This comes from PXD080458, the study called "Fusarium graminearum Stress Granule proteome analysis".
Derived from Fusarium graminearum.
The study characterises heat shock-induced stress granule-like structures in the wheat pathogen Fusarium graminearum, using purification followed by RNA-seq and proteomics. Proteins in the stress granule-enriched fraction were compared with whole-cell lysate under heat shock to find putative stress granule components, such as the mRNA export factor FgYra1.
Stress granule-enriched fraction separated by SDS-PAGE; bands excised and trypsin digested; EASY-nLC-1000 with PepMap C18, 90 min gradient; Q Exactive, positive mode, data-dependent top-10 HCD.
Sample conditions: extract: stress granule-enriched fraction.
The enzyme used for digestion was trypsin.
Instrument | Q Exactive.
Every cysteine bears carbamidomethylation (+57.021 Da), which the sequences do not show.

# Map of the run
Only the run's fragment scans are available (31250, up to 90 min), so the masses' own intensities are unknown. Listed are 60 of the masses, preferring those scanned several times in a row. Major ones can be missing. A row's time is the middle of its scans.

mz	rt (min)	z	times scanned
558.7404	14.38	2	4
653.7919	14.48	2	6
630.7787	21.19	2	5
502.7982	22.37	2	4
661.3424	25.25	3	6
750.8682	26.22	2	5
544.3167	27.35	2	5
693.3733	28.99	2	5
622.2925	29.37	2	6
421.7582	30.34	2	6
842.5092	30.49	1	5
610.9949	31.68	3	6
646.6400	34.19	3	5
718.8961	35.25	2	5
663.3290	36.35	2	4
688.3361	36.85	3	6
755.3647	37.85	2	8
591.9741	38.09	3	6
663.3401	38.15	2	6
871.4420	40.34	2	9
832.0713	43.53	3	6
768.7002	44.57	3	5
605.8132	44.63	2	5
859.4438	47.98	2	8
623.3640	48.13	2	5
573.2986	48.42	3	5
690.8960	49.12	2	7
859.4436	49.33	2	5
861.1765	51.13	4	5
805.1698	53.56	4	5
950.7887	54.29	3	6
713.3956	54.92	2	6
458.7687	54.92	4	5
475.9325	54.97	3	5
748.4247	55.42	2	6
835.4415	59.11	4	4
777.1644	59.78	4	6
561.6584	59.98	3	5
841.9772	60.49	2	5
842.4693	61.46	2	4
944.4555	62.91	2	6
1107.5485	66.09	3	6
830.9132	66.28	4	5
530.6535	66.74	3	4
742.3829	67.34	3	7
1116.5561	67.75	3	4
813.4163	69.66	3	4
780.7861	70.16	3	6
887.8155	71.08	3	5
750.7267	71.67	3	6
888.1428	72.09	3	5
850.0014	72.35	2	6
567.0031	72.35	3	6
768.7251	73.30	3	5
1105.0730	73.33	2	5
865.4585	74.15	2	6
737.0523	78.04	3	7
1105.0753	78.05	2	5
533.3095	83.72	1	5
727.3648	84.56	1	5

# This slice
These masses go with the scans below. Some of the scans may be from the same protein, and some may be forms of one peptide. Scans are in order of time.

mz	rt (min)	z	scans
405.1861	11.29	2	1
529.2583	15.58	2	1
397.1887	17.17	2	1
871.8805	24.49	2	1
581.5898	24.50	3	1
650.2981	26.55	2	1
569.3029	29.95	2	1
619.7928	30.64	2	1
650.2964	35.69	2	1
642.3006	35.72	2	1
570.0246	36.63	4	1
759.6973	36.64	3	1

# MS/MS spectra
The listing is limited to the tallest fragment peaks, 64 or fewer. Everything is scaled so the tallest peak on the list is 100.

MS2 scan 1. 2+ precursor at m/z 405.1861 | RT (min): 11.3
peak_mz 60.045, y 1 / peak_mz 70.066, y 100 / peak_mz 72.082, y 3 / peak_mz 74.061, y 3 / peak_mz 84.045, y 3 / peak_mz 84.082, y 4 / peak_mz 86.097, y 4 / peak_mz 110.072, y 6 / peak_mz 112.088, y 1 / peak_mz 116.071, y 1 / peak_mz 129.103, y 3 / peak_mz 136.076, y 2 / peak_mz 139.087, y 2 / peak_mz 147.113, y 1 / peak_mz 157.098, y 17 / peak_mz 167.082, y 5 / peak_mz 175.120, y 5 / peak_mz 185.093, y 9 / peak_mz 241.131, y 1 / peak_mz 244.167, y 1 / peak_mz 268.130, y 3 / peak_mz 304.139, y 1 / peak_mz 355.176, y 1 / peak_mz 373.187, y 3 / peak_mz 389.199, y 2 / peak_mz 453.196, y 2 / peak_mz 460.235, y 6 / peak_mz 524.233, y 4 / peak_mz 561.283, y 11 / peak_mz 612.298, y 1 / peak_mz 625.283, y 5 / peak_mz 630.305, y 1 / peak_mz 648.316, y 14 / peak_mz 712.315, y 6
Fragment matches:
- y1 +R, 175.12
- y3 +M[+15.9949]M, 453.20
- y4 +A, 524.23
- y5 +T, 625.28
- y6 +S, 712.32
- b2 +PS, 185.09
- y3-CH4SO, 389.20
- y4-CH4SO, 460.24
- y5-CH4SO, 561.28
- y5-H2O(2+), 304.14
- y6-CH4SO, 648.32
- b2-H2O, 167.08
- b3-H2O, 268.13
- a2, 157.10
- parent-CH4SO(2+), 373.19
- immonium S, 60.05
- immonium P, 70.07
- immonium T, 74.06
- immonium R-NH3, 112.09
Suggested sequence: PSTAM[+15.9949]MR (55%); or PSTAMM[+15.9949]R (45%)
These differ only in where the modification sits.

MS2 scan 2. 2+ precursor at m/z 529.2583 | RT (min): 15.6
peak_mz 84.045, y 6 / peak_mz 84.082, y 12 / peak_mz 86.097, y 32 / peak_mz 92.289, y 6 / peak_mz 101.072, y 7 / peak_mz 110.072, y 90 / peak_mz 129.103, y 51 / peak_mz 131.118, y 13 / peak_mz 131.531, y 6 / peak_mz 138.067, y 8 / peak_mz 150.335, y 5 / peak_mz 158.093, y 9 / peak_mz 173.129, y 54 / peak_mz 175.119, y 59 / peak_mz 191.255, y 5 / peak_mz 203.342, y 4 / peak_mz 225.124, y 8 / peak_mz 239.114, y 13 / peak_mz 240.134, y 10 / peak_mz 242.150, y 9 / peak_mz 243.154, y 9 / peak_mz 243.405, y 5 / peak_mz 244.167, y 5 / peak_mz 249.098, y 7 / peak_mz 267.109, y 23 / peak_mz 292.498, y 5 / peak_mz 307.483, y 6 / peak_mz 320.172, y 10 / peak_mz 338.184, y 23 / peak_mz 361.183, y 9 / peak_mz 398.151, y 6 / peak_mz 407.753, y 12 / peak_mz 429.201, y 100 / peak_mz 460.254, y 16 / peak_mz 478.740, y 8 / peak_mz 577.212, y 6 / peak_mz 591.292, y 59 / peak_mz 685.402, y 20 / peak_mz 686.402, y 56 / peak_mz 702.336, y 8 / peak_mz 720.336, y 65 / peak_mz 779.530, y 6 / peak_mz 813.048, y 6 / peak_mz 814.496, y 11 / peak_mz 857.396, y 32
Fragment matches:
- y1 +R, 175.12
- y3 +AD, 361.18
- y4 +V, 460.25
- y5 +M, 591.29
- y6 +E, 720.34
- y7 +H, 857.40
- y7(2+), 429.20
- y8(2+) +V, 478.74
- b3 +TVH, 338.18
- y1-NH3, 158.09
- b3-H2O, 320.17
- a2, 173.13
- internal HE-CO, 239.11
- internal HE-H2O, 249.10
- internal HE, 267.11
- internal HEM, 398.15
- immonium E-H2O, 84.05
- immonium H, 110.07
Suggested sequence: TVHEMVADR (99%)

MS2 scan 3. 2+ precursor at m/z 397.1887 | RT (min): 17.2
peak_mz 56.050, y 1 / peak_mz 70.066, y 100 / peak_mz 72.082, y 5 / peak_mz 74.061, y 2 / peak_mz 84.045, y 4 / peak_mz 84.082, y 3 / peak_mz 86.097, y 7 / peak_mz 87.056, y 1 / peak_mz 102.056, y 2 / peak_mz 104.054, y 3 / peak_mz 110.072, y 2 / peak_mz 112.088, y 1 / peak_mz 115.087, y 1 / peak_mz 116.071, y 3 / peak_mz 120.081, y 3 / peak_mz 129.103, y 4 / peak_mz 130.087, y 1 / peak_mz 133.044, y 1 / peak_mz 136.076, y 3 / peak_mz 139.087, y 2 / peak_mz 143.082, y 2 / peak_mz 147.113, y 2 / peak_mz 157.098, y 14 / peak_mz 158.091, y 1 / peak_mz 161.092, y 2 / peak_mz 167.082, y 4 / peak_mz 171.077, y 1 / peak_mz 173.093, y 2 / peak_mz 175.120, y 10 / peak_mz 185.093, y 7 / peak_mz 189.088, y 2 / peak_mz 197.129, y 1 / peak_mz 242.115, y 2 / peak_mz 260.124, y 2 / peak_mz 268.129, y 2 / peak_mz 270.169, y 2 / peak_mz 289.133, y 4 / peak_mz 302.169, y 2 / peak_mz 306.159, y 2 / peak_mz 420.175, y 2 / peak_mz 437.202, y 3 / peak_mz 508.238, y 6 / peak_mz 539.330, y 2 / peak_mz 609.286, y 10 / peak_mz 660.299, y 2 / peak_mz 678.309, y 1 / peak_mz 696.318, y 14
Fragment matches:
- y1 +R, 175.12
- y2 +M, 306.16
- y3 +M, 437.20
- y4 +A, 508.24
- y5 +T, 609.29
- y6 +S, 696.32
- b2 +PS, 185.09
- y1-NH3, 158.09
- y2-NH3, 289.13
- y3-NH3, 420.18
- y6-H2O, 678.31
- b2-H2O, 167.08
- b3-H2O, 268.13
- a2, 157.10
- internal ST-CO, 161.09
- internal ST-H2O, 171.08
- internal TA, 173.09
- internal ST, 189.09
- internal STA-H2O, 242.12
- internal STA, 260.12
- immonium P, 70.07
- immonium T, 74.06
- immonium M, 104.05
- immonium R-NH3, 112.09
Suggested sequence: PSTAMMR (99%)

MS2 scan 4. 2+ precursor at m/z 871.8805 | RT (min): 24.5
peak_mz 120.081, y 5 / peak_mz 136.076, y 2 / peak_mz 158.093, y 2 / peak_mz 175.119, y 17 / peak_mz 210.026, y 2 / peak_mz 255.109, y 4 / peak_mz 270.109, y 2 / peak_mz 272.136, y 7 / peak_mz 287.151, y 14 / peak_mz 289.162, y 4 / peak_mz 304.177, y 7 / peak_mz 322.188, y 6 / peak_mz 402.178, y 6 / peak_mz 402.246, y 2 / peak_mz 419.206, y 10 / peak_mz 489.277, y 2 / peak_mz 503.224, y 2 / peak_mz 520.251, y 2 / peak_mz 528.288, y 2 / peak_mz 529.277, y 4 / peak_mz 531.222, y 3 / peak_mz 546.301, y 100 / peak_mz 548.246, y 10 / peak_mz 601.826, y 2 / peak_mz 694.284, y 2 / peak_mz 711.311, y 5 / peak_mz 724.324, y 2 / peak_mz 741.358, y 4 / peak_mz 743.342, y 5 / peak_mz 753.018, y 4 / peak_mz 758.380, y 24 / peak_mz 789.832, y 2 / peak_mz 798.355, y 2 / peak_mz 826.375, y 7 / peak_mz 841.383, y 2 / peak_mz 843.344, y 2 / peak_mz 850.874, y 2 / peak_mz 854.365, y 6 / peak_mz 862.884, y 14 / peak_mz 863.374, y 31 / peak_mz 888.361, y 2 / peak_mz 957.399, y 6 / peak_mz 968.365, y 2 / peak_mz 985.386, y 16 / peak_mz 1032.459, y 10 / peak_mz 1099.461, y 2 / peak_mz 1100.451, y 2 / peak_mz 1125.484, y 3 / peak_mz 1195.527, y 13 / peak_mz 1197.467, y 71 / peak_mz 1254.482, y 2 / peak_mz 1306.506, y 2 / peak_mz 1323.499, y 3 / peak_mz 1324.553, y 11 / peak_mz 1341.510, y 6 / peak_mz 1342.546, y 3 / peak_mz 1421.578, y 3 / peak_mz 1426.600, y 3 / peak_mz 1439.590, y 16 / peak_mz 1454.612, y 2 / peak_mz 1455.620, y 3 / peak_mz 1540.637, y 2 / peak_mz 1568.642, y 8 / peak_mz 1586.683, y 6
Fragment matches:
- y1 +R, 175.12
- y2 +N, 289.16
- y3 +I, 402.25
- y4 +S, 489.28
- y5 +G, 546.30
- y7 +PD, 758.38
- y9 +CN, 1032.46
- y10 +Y, 1195.53
- y11 +E, 1324.55
- y12 +D, 1439.59
- y13(2+) +R, 798.36
- b2 +FR, 304.18
- b3 +D, 419.21
- b4 +E, 548.25
- b5 +Y, 711.31
- b7 +CN, 985.39
- b9 +PD, 1197.47
- b10 +G, 1254.48
- b11 +S, 1341.51
- b12 +I, 1454.61
- b13 +N, 1568.64
- y1-NH3, 158.09
- y2-NH3, 272.14
- y5-H2O, 528.29
- y5-NH3, 529.28
- y7-NH3, 741.36
- y12-H2O, 1421.58
- y13-NH3(2+), 789.83
- b2-NH3, 287.15
- b3-NH3, 402.18
- b4-NH3, 531.22
- b5-NH3, 694.28
- b7-NH3, 968.37
- b11-H2O, 1323.50
- a4, 520.25
- a12, 1426.60
- parent-H2O(2+), 862.88
- parent-NH3(2+), 863.37
- internal PDG, 270.11
- immonium F, 120.08
- immonium Y, 136.08
- b12 iso1, 1455.62
Suggested sequence: FRDEYCNPDGSINR (99%)

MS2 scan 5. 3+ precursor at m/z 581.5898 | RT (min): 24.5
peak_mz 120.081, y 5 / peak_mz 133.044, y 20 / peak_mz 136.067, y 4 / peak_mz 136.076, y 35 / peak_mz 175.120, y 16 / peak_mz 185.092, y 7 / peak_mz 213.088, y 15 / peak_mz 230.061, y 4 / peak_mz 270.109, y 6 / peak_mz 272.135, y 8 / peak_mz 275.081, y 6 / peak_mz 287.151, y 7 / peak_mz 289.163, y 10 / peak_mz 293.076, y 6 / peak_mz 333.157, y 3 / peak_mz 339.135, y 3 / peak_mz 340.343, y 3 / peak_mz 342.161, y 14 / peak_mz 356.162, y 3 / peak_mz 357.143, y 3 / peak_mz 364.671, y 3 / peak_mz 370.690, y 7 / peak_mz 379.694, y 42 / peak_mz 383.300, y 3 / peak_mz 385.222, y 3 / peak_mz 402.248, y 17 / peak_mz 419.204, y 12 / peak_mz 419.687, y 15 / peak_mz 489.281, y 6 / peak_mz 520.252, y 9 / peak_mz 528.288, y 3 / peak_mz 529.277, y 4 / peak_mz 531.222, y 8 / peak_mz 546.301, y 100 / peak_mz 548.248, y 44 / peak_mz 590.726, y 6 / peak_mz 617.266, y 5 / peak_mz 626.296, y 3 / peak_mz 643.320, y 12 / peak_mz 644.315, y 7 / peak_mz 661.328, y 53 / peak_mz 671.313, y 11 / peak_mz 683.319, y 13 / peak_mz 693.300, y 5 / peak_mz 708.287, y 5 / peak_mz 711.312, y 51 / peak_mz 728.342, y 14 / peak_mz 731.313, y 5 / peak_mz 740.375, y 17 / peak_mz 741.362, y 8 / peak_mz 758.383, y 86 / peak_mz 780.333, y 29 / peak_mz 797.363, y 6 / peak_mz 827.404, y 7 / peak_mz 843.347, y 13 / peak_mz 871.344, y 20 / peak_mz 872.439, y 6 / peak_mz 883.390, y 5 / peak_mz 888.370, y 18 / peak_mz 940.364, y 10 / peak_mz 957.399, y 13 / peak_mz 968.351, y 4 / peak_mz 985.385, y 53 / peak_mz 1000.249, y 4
The same neutral mass as scan 4, in a different charge state and at about the same time. The peaks in common include scan 4's b5, b7, y1, y2, y3, y4, y5 and y7.
Fragment matches:
- y1 +R, 175.12
- y2 +N, 289.16
- y3 +I, 402.25
- y4 +S, 489.28
- y5 +G, 546.30
- y6 +D, 661.33
- y7 +P, 758.38
- y7(2+), 379.69
- b3 +FRD, 419.20
- b4 +E, 548.25
- b5 +Y, 711.31
- b5(2+), 356.16
- b6 +C, 871.34
- b7 +N, 985.39
- y2-NH3, 272.14
- y3-NH3, 385.22
- y5-H2O, 528.29
- y5-NH3, 529.28
- y6-H2O, 643.32
- y7-H2O, 740.38
- y7-NH3, 741.36
- y7-H2O(2+), 370.69
- b2-NH3, 287.15
- b4-NH3, 531.22
- b5-H2O, 693.30
- b7-NH3, 968.35
- b9-NH3(2+), 590.73
- a4, 520.25
- a5, 683.32
- a6, 843.35
- internal PD-CO, 185.09
- internal PD, 213.09
- internal PDG, 270.11
- internal CN, 275.08
- internal PDGS, 357.14
- immonium F, 120.08
- immonium C(cam), 133.04
- immonium Y, 136.08
Suggested sequence: FRDEYCNPDGSINR (99%)

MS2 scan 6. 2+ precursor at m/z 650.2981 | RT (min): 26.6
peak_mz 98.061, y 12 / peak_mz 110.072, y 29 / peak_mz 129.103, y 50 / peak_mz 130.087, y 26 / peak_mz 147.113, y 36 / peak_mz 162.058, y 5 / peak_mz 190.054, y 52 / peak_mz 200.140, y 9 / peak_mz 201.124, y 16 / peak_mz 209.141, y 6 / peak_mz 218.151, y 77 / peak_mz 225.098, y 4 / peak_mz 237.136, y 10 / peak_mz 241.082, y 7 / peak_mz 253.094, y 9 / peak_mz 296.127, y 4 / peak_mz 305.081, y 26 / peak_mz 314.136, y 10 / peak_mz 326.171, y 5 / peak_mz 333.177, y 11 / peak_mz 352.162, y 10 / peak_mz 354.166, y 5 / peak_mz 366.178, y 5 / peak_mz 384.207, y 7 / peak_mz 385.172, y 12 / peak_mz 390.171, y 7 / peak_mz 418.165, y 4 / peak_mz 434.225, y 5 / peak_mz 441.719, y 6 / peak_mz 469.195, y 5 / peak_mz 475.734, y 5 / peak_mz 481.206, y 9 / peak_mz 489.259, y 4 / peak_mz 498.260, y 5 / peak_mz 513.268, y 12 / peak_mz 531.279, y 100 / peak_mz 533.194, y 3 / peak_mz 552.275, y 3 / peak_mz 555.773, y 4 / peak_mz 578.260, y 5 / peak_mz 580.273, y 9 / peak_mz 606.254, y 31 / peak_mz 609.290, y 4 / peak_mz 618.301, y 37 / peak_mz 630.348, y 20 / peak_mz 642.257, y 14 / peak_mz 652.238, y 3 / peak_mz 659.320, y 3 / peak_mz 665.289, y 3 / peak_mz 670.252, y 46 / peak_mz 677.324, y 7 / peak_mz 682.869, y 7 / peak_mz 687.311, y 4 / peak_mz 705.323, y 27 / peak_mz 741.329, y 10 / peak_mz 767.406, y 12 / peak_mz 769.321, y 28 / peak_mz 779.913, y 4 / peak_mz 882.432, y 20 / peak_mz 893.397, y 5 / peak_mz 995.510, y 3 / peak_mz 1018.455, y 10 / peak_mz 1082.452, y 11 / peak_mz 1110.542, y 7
Fragment matches:
- y1 +K, 147.11
- y2 +A, 218.15
- y3 +D, 333.18
- y4 +T, 434.23
- y5 +P, 531.28
- y6 +V, 630.35
- y7 +H, 767.41
- y7(2+), 384.21
- y8 +D, 882.43
- y8(2+), 441.72
- y9 +I, 995.51
- y9(2+), 498.26
- y10 +D, 1110.54
- y10(2+), 555.77
- b1 +[+42.0106]-M[+15.9949], 190.05
- b2 +D, 305.08
- b3 +I, 418.17
- b4 +D, 533.19
- b5 +H, 670.25
- b6 +V, 769.32
- b9 +PTD, 1082.45
- y1-H2O, 129.10
- y1-NH3, 130.09
- y2-H2O, 200.14
- y2-NH3, 201.12
- y5-H2O, 513.27
- y9-H2O(2+), 489.26
- b2-CH4SO, 241.08
- b3-CH4SO, 354.17
- b4-CH4SO, 469.20
- b5-CH4SO, 606.25
- b5-H2O, 652.24
- b6-CH4SO, 705.32
- b9-CH4SO, 1018.46
- a1, 162.06
- a3, 390.17
- a5, 642.26
- a6, 741.33
- parent-CH4SO(2+), 618.30
- internal HV-CO, 209.14
- internal DH-CO, 225.10
- internal HV, 237.14
- internal DH, 253.09
- internal PTD-H2O, 296.13
- internal PTD, 314.14
- internal DHV, 352.16
- internal IDH, 366.18
- internal PTDA, 385.17
- internal DIDH, 481.21
- immonium H, 110.07
Suggested sequence: [+42.0106]-M[+15.9949]DIDHVPTDAK (99%)

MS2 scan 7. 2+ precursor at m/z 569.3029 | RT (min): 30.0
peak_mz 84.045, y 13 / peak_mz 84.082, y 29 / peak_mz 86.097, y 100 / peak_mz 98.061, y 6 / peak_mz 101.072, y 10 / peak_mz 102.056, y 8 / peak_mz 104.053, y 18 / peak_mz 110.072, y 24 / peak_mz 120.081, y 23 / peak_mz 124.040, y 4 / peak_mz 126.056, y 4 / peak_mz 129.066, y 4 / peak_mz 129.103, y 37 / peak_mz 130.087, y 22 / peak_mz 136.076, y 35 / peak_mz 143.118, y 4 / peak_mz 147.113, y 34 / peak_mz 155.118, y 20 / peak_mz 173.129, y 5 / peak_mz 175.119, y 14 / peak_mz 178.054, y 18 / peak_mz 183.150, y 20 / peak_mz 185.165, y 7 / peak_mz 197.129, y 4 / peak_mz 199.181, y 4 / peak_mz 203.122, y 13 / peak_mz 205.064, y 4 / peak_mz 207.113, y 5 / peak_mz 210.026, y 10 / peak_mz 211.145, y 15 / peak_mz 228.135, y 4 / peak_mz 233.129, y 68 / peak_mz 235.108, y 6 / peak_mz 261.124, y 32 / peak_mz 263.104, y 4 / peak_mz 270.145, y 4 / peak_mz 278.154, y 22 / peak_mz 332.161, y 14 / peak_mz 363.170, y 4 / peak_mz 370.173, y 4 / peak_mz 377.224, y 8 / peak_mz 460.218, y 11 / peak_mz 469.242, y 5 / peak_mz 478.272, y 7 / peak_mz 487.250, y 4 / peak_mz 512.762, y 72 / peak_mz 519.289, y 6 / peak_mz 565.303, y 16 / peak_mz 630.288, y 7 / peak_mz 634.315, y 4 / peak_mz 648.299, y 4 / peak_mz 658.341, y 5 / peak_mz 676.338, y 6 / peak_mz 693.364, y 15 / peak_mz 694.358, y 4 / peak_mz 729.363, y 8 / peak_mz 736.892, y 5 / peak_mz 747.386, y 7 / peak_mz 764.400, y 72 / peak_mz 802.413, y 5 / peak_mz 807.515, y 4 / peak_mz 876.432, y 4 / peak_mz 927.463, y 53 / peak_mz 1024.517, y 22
Fragment matches:
- y1 +K, 147.11
- y2 +M, 278.15
- y3 +V, 377.22
- y4 +T, 478.27
- y5 +S, 565.30
- y6 +Q, 693.36
- y7 +A, 764.40
- y8 +Y, 927.46
- y9 +P, 1024.52
- y9(2+), 512.76
- b2 +IP, 211.15
- y1-H2O, 129.10
- y1-NH3, 130.09
- y2-NH3, 261.12
- y6-NH3, 676.34
- a2, 183.15
- internal YA-CO, 207.11
- internal YA, 235.11
- internal PYA, 332.16
- internal YAQ, 363.17
- internal PYAQ, 460.22
- internal PYAQST, 648.30
- immonium Q-NH3, 84.05
- immonium K-NH3, 84.08
- immonium L/I, 86.10
- immonium Q, 101.07
- immonium M, 104.05
- immonium Y, 136.08
Suggested sequence: IPYAQSTVMK (99%)

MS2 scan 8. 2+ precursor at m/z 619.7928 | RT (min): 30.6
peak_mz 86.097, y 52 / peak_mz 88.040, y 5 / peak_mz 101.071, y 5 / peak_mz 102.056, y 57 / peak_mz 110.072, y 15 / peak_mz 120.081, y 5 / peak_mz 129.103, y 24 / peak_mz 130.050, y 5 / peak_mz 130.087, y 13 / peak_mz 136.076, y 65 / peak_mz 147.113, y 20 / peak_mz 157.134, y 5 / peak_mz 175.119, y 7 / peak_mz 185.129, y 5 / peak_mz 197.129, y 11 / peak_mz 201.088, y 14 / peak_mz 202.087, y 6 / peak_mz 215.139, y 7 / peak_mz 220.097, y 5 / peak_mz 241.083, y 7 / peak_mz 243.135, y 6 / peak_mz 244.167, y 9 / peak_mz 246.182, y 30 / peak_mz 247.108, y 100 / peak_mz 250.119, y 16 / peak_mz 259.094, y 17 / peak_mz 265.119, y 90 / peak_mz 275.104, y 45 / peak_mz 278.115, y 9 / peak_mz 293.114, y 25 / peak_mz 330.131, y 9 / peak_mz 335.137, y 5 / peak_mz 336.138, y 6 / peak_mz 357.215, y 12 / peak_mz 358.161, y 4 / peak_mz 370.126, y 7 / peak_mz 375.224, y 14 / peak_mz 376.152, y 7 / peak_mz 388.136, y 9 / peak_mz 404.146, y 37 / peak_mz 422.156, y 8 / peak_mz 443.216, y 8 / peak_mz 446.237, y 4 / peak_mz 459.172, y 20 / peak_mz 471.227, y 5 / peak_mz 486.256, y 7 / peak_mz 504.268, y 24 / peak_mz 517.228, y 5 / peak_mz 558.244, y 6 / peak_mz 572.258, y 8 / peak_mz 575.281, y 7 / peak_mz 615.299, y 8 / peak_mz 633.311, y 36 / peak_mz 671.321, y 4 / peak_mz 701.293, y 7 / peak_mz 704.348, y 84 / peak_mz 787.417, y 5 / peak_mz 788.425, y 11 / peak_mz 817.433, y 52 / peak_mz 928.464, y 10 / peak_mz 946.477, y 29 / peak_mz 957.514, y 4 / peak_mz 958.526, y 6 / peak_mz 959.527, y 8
Fragment matches:
- y1 +K, 147.11
- y2 +V, 246.18
- y3 +E, 375.22
- y4 +E, 504.27
- y5 +E, 633.31
- y6 +A, 704.35
- y7 +L, 817.43
- y8 +E, 946.48
- b2 +EY, 293.11
- b3 +E, 422.16
- y1-H2O, 129.10
- y1-NH3, 130.09
- y3-H2O, 357.22
- y4-H2O, 486.26
- y5-H2O, 615.30
- y8-H2O, 928.46
- b2-H2O, 275.10
- b3-H2O, 404.15
- b4-H2O, 517.23
- a1, 102.06
- a2, 265.12
- internal LA-CO, 157.13
- internal LA, 185.13
- internal AE, 201.09
- internal EL-CO, 215.14
- internal EE-H2O, 241.08
- internal EL, 243.14
- internal EE, 259.09
- internal AEE, 330.13
- internal EEV, 358.16
- internal EEE-H2O, 370.13
- internal EEE, 388.14
- internal ELAE, 443.22
- internal AEEE, 459.17
- immonium L/I, 86.10
- immonium Y, 136.08
Suggested sequence: EYELAEEEVK (99%)

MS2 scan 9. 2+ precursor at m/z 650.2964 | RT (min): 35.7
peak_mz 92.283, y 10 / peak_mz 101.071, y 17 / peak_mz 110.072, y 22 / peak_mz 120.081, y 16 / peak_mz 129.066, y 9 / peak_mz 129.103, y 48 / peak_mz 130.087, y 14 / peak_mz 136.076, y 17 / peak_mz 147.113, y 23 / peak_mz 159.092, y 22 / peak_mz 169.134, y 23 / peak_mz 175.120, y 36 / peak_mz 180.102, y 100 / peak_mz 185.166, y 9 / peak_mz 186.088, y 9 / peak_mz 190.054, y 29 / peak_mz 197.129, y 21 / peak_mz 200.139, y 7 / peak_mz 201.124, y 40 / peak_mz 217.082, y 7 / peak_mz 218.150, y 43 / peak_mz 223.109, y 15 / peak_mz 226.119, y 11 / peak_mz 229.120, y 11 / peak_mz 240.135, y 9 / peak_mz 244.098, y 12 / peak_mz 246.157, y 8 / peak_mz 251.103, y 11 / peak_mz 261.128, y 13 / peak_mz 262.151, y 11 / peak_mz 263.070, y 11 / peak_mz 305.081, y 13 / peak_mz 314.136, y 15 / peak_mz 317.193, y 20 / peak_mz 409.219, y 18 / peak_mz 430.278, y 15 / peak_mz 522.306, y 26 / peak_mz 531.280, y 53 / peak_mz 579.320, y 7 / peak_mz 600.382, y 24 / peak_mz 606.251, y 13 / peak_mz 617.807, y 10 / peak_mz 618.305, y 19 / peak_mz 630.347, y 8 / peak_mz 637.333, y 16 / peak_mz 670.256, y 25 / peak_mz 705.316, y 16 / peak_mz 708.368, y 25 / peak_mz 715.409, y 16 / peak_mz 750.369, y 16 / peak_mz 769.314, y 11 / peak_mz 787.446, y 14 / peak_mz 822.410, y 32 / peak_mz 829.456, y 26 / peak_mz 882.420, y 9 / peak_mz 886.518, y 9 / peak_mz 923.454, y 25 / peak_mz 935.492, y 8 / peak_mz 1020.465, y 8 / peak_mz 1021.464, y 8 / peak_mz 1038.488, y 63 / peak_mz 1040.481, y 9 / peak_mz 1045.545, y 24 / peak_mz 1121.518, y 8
Same precursor as scan 6, but 9 min later. Recurring here: that scan's b1, b2, b5, b6, y1, y2, y5 and y6.
Fragment matches:
- y1 +K, 147.11
- y2 +A, 218.15
- y5 +PTD, 531.28
- y6 +V, 630.35
- b1 +[+42.0106]-M[+15.9949], 190.05
- b2 +D, 305.08
- b5 +IDH, 670.26
- b6 +V, 769.31
- y1-H2O, 129.10
- y1-NH3, 130.09
- y2-H2O, 200.14
- y2-NH3, 201.12
- b5-CH4SO, 606.25
- internal PTD, 314.14
- immonium H, 110.07
Suggested sequence: [+42.0106]-M[+15.9949]DIDHVPTDAK (99%)

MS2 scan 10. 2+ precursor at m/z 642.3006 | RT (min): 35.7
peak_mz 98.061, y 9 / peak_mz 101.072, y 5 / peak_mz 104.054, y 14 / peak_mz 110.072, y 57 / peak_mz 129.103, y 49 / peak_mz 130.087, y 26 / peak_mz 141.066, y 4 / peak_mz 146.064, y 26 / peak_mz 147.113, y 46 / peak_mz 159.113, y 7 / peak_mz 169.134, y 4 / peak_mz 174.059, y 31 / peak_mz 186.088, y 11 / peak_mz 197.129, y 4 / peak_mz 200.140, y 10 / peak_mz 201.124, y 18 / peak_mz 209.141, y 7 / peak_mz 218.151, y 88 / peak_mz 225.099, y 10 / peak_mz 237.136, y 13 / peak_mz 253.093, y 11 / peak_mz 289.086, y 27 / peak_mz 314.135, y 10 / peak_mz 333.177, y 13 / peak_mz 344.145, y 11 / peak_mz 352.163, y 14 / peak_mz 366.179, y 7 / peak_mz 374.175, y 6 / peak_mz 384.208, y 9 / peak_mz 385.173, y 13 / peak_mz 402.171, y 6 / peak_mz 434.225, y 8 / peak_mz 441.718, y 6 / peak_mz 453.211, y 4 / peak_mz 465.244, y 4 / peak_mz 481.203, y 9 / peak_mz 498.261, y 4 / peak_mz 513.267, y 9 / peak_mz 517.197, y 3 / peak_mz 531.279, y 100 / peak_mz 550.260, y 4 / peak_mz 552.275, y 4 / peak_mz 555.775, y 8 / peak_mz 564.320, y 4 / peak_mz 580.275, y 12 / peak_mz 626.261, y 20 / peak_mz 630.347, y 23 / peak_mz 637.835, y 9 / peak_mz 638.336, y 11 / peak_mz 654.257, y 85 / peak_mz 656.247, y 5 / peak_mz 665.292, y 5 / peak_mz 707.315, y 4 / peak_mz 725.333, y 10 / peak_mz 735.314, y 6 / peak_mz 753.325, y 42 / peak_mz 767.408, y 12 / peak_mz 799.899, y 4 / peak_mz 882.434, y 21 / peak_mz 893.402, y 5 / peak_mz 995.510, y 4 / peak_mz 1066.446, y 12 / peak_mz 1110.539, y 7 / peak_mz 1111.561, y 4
Compared with scan 9, the neutral mass is about 15.99 Da lighter. Shared peaks include scan 9's y1, y2, y5 and y6. Moved by the same mass: scan 9's b1 to 174.06, b2 to 289.09, b5 to 654.26, b6 to 753.33.
Fragment matches:
- y1 +K, 147.11
- y2 +A, 218.15
- y3 +D, 333.18
- y4 +T, 434.23
- y5 +P, 531.28
- y6 +V, 630.35
- y7 +H, 767.41
- y7(2+), 384.21
- y8 +D, 882.43
- y8(2+), 441.72
- y9 +I, 995.51
- y9(2+), 498.26
- y10 +D, 1110.54
- y10(2+), 555.78
- b1 +[+42.0106]-M, 174.06
- b2 +D, 289.09
- b3 +I, 402.17
- b4 +D, 517.20
- b5 +H, 654.26
- b6 +V, 753.33
- b9 +PTD, 1066.45
- y1-H2O, 129.10
- y1-NH3, 130.09
- y2-H2O, 200.14
- y2-NH3, 201.12
- y5-H2O, 513.27
- b6-H2O, 735.31
- a1, 146.06
- a3, 374.18
- a5, 626.26
- a6, 725.33
- internal VP-CO, 169.13
- internal VP, 197.13
- internal HV-CO, 209.14
- internal DH-CO, 225.10
- internal HV, 237.14
- internal DH, 253.09
- internal PTD, 314.14
- internal DID, 344.15
- internal DHV, 352.16
- internal IDH, 366.18
- internal PTDA, 385.17
- internal IDHV, 465.24
- internal DIDH, 481.20
- immonium M, 104.05
- immonium H, 110.07
Suggested sequence: [+42.0106]-MDIDHVPTDAK (99%)

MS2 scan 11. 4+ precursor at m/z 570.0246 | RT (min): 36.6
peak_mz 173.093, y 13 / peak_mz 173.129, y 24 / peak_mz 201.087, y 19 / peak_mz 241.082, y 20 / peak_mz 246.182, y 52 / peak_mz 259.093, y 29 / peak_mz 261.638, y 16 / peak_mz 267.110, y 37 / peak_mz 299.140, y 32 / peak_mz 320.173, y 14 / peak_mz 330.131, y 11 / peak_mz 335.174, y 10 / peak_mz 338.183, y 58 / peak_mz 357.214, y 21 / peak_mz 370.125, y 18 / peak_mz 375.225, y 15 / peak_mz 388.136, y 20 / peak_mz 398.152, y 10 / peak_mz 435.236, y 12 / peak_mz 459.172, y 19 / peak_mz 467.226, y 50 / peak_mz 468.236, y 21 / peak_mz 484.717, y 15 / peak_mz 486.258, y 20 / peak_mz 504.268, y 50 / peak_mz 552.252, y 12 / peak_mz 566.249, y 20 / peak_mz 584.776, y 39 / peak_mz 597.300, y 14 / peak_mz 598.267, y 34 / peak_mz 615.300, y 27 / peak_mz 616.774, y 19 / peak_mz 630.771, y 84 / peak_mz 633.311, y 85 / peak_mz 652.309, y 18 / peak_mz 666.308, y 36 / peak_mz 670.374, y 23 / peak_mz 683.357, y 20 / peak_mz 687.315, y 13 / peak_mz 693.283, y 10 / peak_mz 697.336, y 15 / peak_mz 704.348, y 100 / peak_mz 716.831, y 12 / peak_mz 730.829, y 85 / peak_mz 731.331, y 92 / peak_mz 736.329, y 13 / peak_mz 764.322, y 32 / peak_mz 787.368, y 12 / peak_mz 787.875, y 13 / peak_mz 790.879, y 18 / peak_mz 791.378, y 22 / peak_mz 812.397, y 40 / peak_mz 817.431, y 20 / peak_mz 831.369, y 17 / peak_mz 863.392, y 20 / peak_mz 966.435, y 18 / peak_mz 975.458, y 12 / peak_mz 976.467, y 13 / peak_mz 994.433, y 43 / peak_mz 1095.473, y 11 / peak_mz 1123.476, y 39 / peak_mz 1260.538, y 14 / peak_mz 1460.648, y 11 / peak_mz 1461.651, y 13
Relative to scan 8, the neutral mass is about 1038.50 Da heavier. Recurring here: that scan's y2, y3, y4, y5, y6 and y7. Shifted by that mass: scan 8's b3 to 1460.65 (b12 here).
Fragment matches:
- y2 +VK, 246.18
- y3 +E, 375.23
- y4 +E, 504.27
- y5 +E, 633.31
- y6 +A, 704.35
- y7 +L, 817.43
- y13(2+), 790.88
- b3 +TVH, 338.18
- b4 +E, 467.23
- b5 +M, 598.27
- b6 +V, 697.34
- b10(2+), 584.78
- b11(2+) +Y, 666.31
- b12 +E, 1460.65
- b12(2+), 730.83
- b13(2+) +L, 787.37
- y3-H2O, 357.21
- y4-H2O, 486.26
- y5-H2O, 615.30
- y6-NH3, 687.32
- b3-H2O, 320.17
- a2, 173.13
- internal AE-CO, 173.09
- internal AE, 201.09
- internal EE-H2O, 241.08
- internal EE, 259.09
- internal HE, 267.11
- internal AEE, 330.13
- internal EEE-H2O, 370.13
- internal EEE, 388.14
- internal HEM, 398.15
- internal AEEE, 459.17
- b12(2+) iso1, 731.33
- b13(2+) iso1, 787.88
- y13(2+) iso1, 791.38
- b12 iso1, 1461.65
Suggested sequence: TVHEMVADREYELAEEEVK (99%)

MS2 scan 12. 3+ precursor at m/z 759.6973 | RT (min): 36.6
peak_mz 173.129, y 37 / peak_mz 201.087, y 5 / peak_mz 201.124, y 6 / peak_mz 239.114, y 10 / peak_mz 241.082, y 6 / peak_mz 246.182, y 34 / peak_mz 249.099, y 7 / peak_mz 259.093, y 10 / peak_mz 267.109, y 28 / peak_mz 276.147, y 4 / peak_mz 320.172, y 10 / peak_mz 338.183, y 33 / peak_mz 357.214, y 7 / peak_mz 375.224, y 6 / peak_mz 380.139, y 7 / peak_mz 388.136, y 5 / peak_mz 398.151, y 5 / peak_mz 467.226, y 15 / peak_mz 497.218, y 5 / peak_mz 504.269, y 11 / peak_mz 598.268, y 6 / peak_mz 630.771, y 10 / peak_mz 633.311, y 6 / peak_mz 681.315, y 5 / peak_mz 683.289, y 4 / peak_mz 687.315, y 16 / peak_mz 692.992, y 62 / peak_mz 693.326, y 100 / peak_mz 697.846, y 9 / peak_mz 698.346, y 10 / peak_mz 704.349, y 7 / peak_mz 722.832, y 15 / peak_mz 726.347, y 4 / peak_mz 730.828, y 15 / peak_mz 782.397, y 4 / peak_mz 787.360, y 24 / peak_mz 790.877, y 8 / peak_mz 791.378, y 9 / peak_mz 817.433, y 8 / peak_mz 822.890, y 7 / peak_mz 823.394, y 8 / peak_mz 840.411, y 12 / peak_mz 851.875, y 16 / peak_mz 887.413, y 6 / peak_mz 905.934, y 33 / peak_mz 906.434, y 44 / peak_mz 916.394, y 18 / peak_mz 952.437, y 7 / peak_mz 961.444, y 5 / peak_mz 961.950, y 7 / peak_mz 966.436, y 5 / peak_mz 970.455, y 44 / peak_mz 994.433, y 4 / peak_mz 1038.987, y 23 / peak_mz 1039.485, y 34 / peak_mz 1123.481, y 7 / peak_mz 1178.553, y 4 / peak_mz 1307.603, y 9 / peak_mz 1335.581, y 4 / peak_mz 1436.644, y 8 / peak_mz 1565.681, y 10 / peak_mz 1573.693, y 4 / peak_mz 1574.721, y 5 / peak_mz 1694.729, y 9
The same neutral mass as scan 11, in a different charge state and at about the same time. The peaks in common include that scan's b12(2+), y2, y3, y4, y5, y6, y7 and y13(2+).
Fragment matches:
- y2 +VK, 246.18
- y3 +E, 375.22
- y4 +E, 504.27
- y5 +E, 633.31
- y6 +A, 704.35
- y7 +L, 817.43
- y11(2+), 697.85
- y13(2+) +AD, 790.88
- y14(2+) +V, 840.41
- y15(2+) +M, 905.93
- y16(2+) +E, 970.46
- y17(2+) +H, 1038.99
- y17(3+), 692.99
- b2 +TV, 201.12
- b3 +H, 338.18
- b4 +E, 467.23
- b5 +M, 598.27
- b12(2+), 730.83
- b14(2+) +LA, 822.89
- b15(2+) +E, 887.41
- y3-H2O, 357.21
- y6-NH3, 687.32
- y16-H2O(2+), 961.44
- b3-H2O, 320.17
- a2, 173.13
- internal AE, 201.09
- internal HE-CO, 239.11
- internal EE-H2O, 241.08
- internal HE-H2O, 249.10
- internal EE, 259.09
- internal HE, 267.11
- internal HEM-H2O, 380.14
- internal EEE, 388.14
- internal HEM, 398.15
- internal VHEM, 497.22
- y17(3+) iso1, 693.33
- y11(2+) iso1, 698.35
- y13(2+) iso1, 791.38
- b14(2+) iso1, 823.39
- y15(2+) iso1, 906.43
- y16-H2O(2+) iso1, 961.95
- y17(2+) iso1, 1039.49
Suggested sequence: TVHEMVADREYELAEEEVK (99%)

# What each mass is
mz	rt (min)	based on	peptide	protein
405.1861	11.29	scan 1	PSTAM[+15.9949]MR (site uncertain)	DNA-directed RNA polymerases I, II, and III subunit RPABC1 (A0A2H3G3N8)
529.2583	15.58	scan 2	TVHEMVADR	DNA-directed RNA polymerases I, II, and III subunit RPABC1 (A0A2H3G3N8)
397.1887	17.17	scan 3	PSTAMMR	DNA-directed RNA polymerases I, II, and III subunit RPABC1 (A0A2H3G3N8)
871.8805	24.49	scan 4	FRDEYCNPDGSINR	DNA-directed RNA polymerases I, II, and III subunit RPABC1 (A0A2H3G3N8)
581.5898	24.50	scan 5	FRDEYCNPDGSINR	DNA-directed RNA polymerases I, II, and III subunit RPABC1 (A0A2H3G3N8)
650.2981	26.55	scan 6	[+42.0106]-M[+15.9949]DIDHVPTDAK	DNA-directed RNA polymerases I, II, and III subunit RPABC1 (A0A2H3G3N8)
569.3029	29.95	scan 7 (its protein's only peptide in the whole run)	IPYAQSTVMK	Enoyl reductase (ER) domain-containing protein (A0A9N8RRP5) (rests on one peptide)
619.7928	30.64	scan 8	EYELAEEEVK	DNA-directed RNA polymerases I, II, and III subunit RPABC1 (A0A2H3G3N8)
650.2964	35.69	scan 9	[+42.0106]-M[+15.9949]DIDHVPTDAK	DNA-directed RNA polymerases I, II, and III subunit RPABC1 (A0A2H3G3N8)
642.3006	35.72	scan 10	[+42.0106]-MDIDHVPTDAK	DNA-directed RNA polymerases I, II, and III subunit RPABC1 (A0A2H3G3N8)
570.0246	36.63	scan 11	TVHEMVADREYELAEEEVK	DNA-directed RNA polymerases I, II, and III subunit RPABC1 (A0A2H3G3N8)
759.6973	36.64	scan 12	TVHEMVADREYELAEEEVK	DNA-directed RNA polymerases I, II, and III subunit RPABC1 (A0A2H3G3N8)

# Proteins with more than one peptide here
- Scans 1, 2, 3, 4, 5, 6, 8, 9, 10, 11 and 12: 6 peptides of DNA-directed RNA polymerases I, II, and III subunit RPABC1 (FUG_LOCUS462798, A0A2H3G3N8, Gibberella zeae). These scans cover residues 1-11, 24-42, 48-61 and 70-76 of its 234 residues.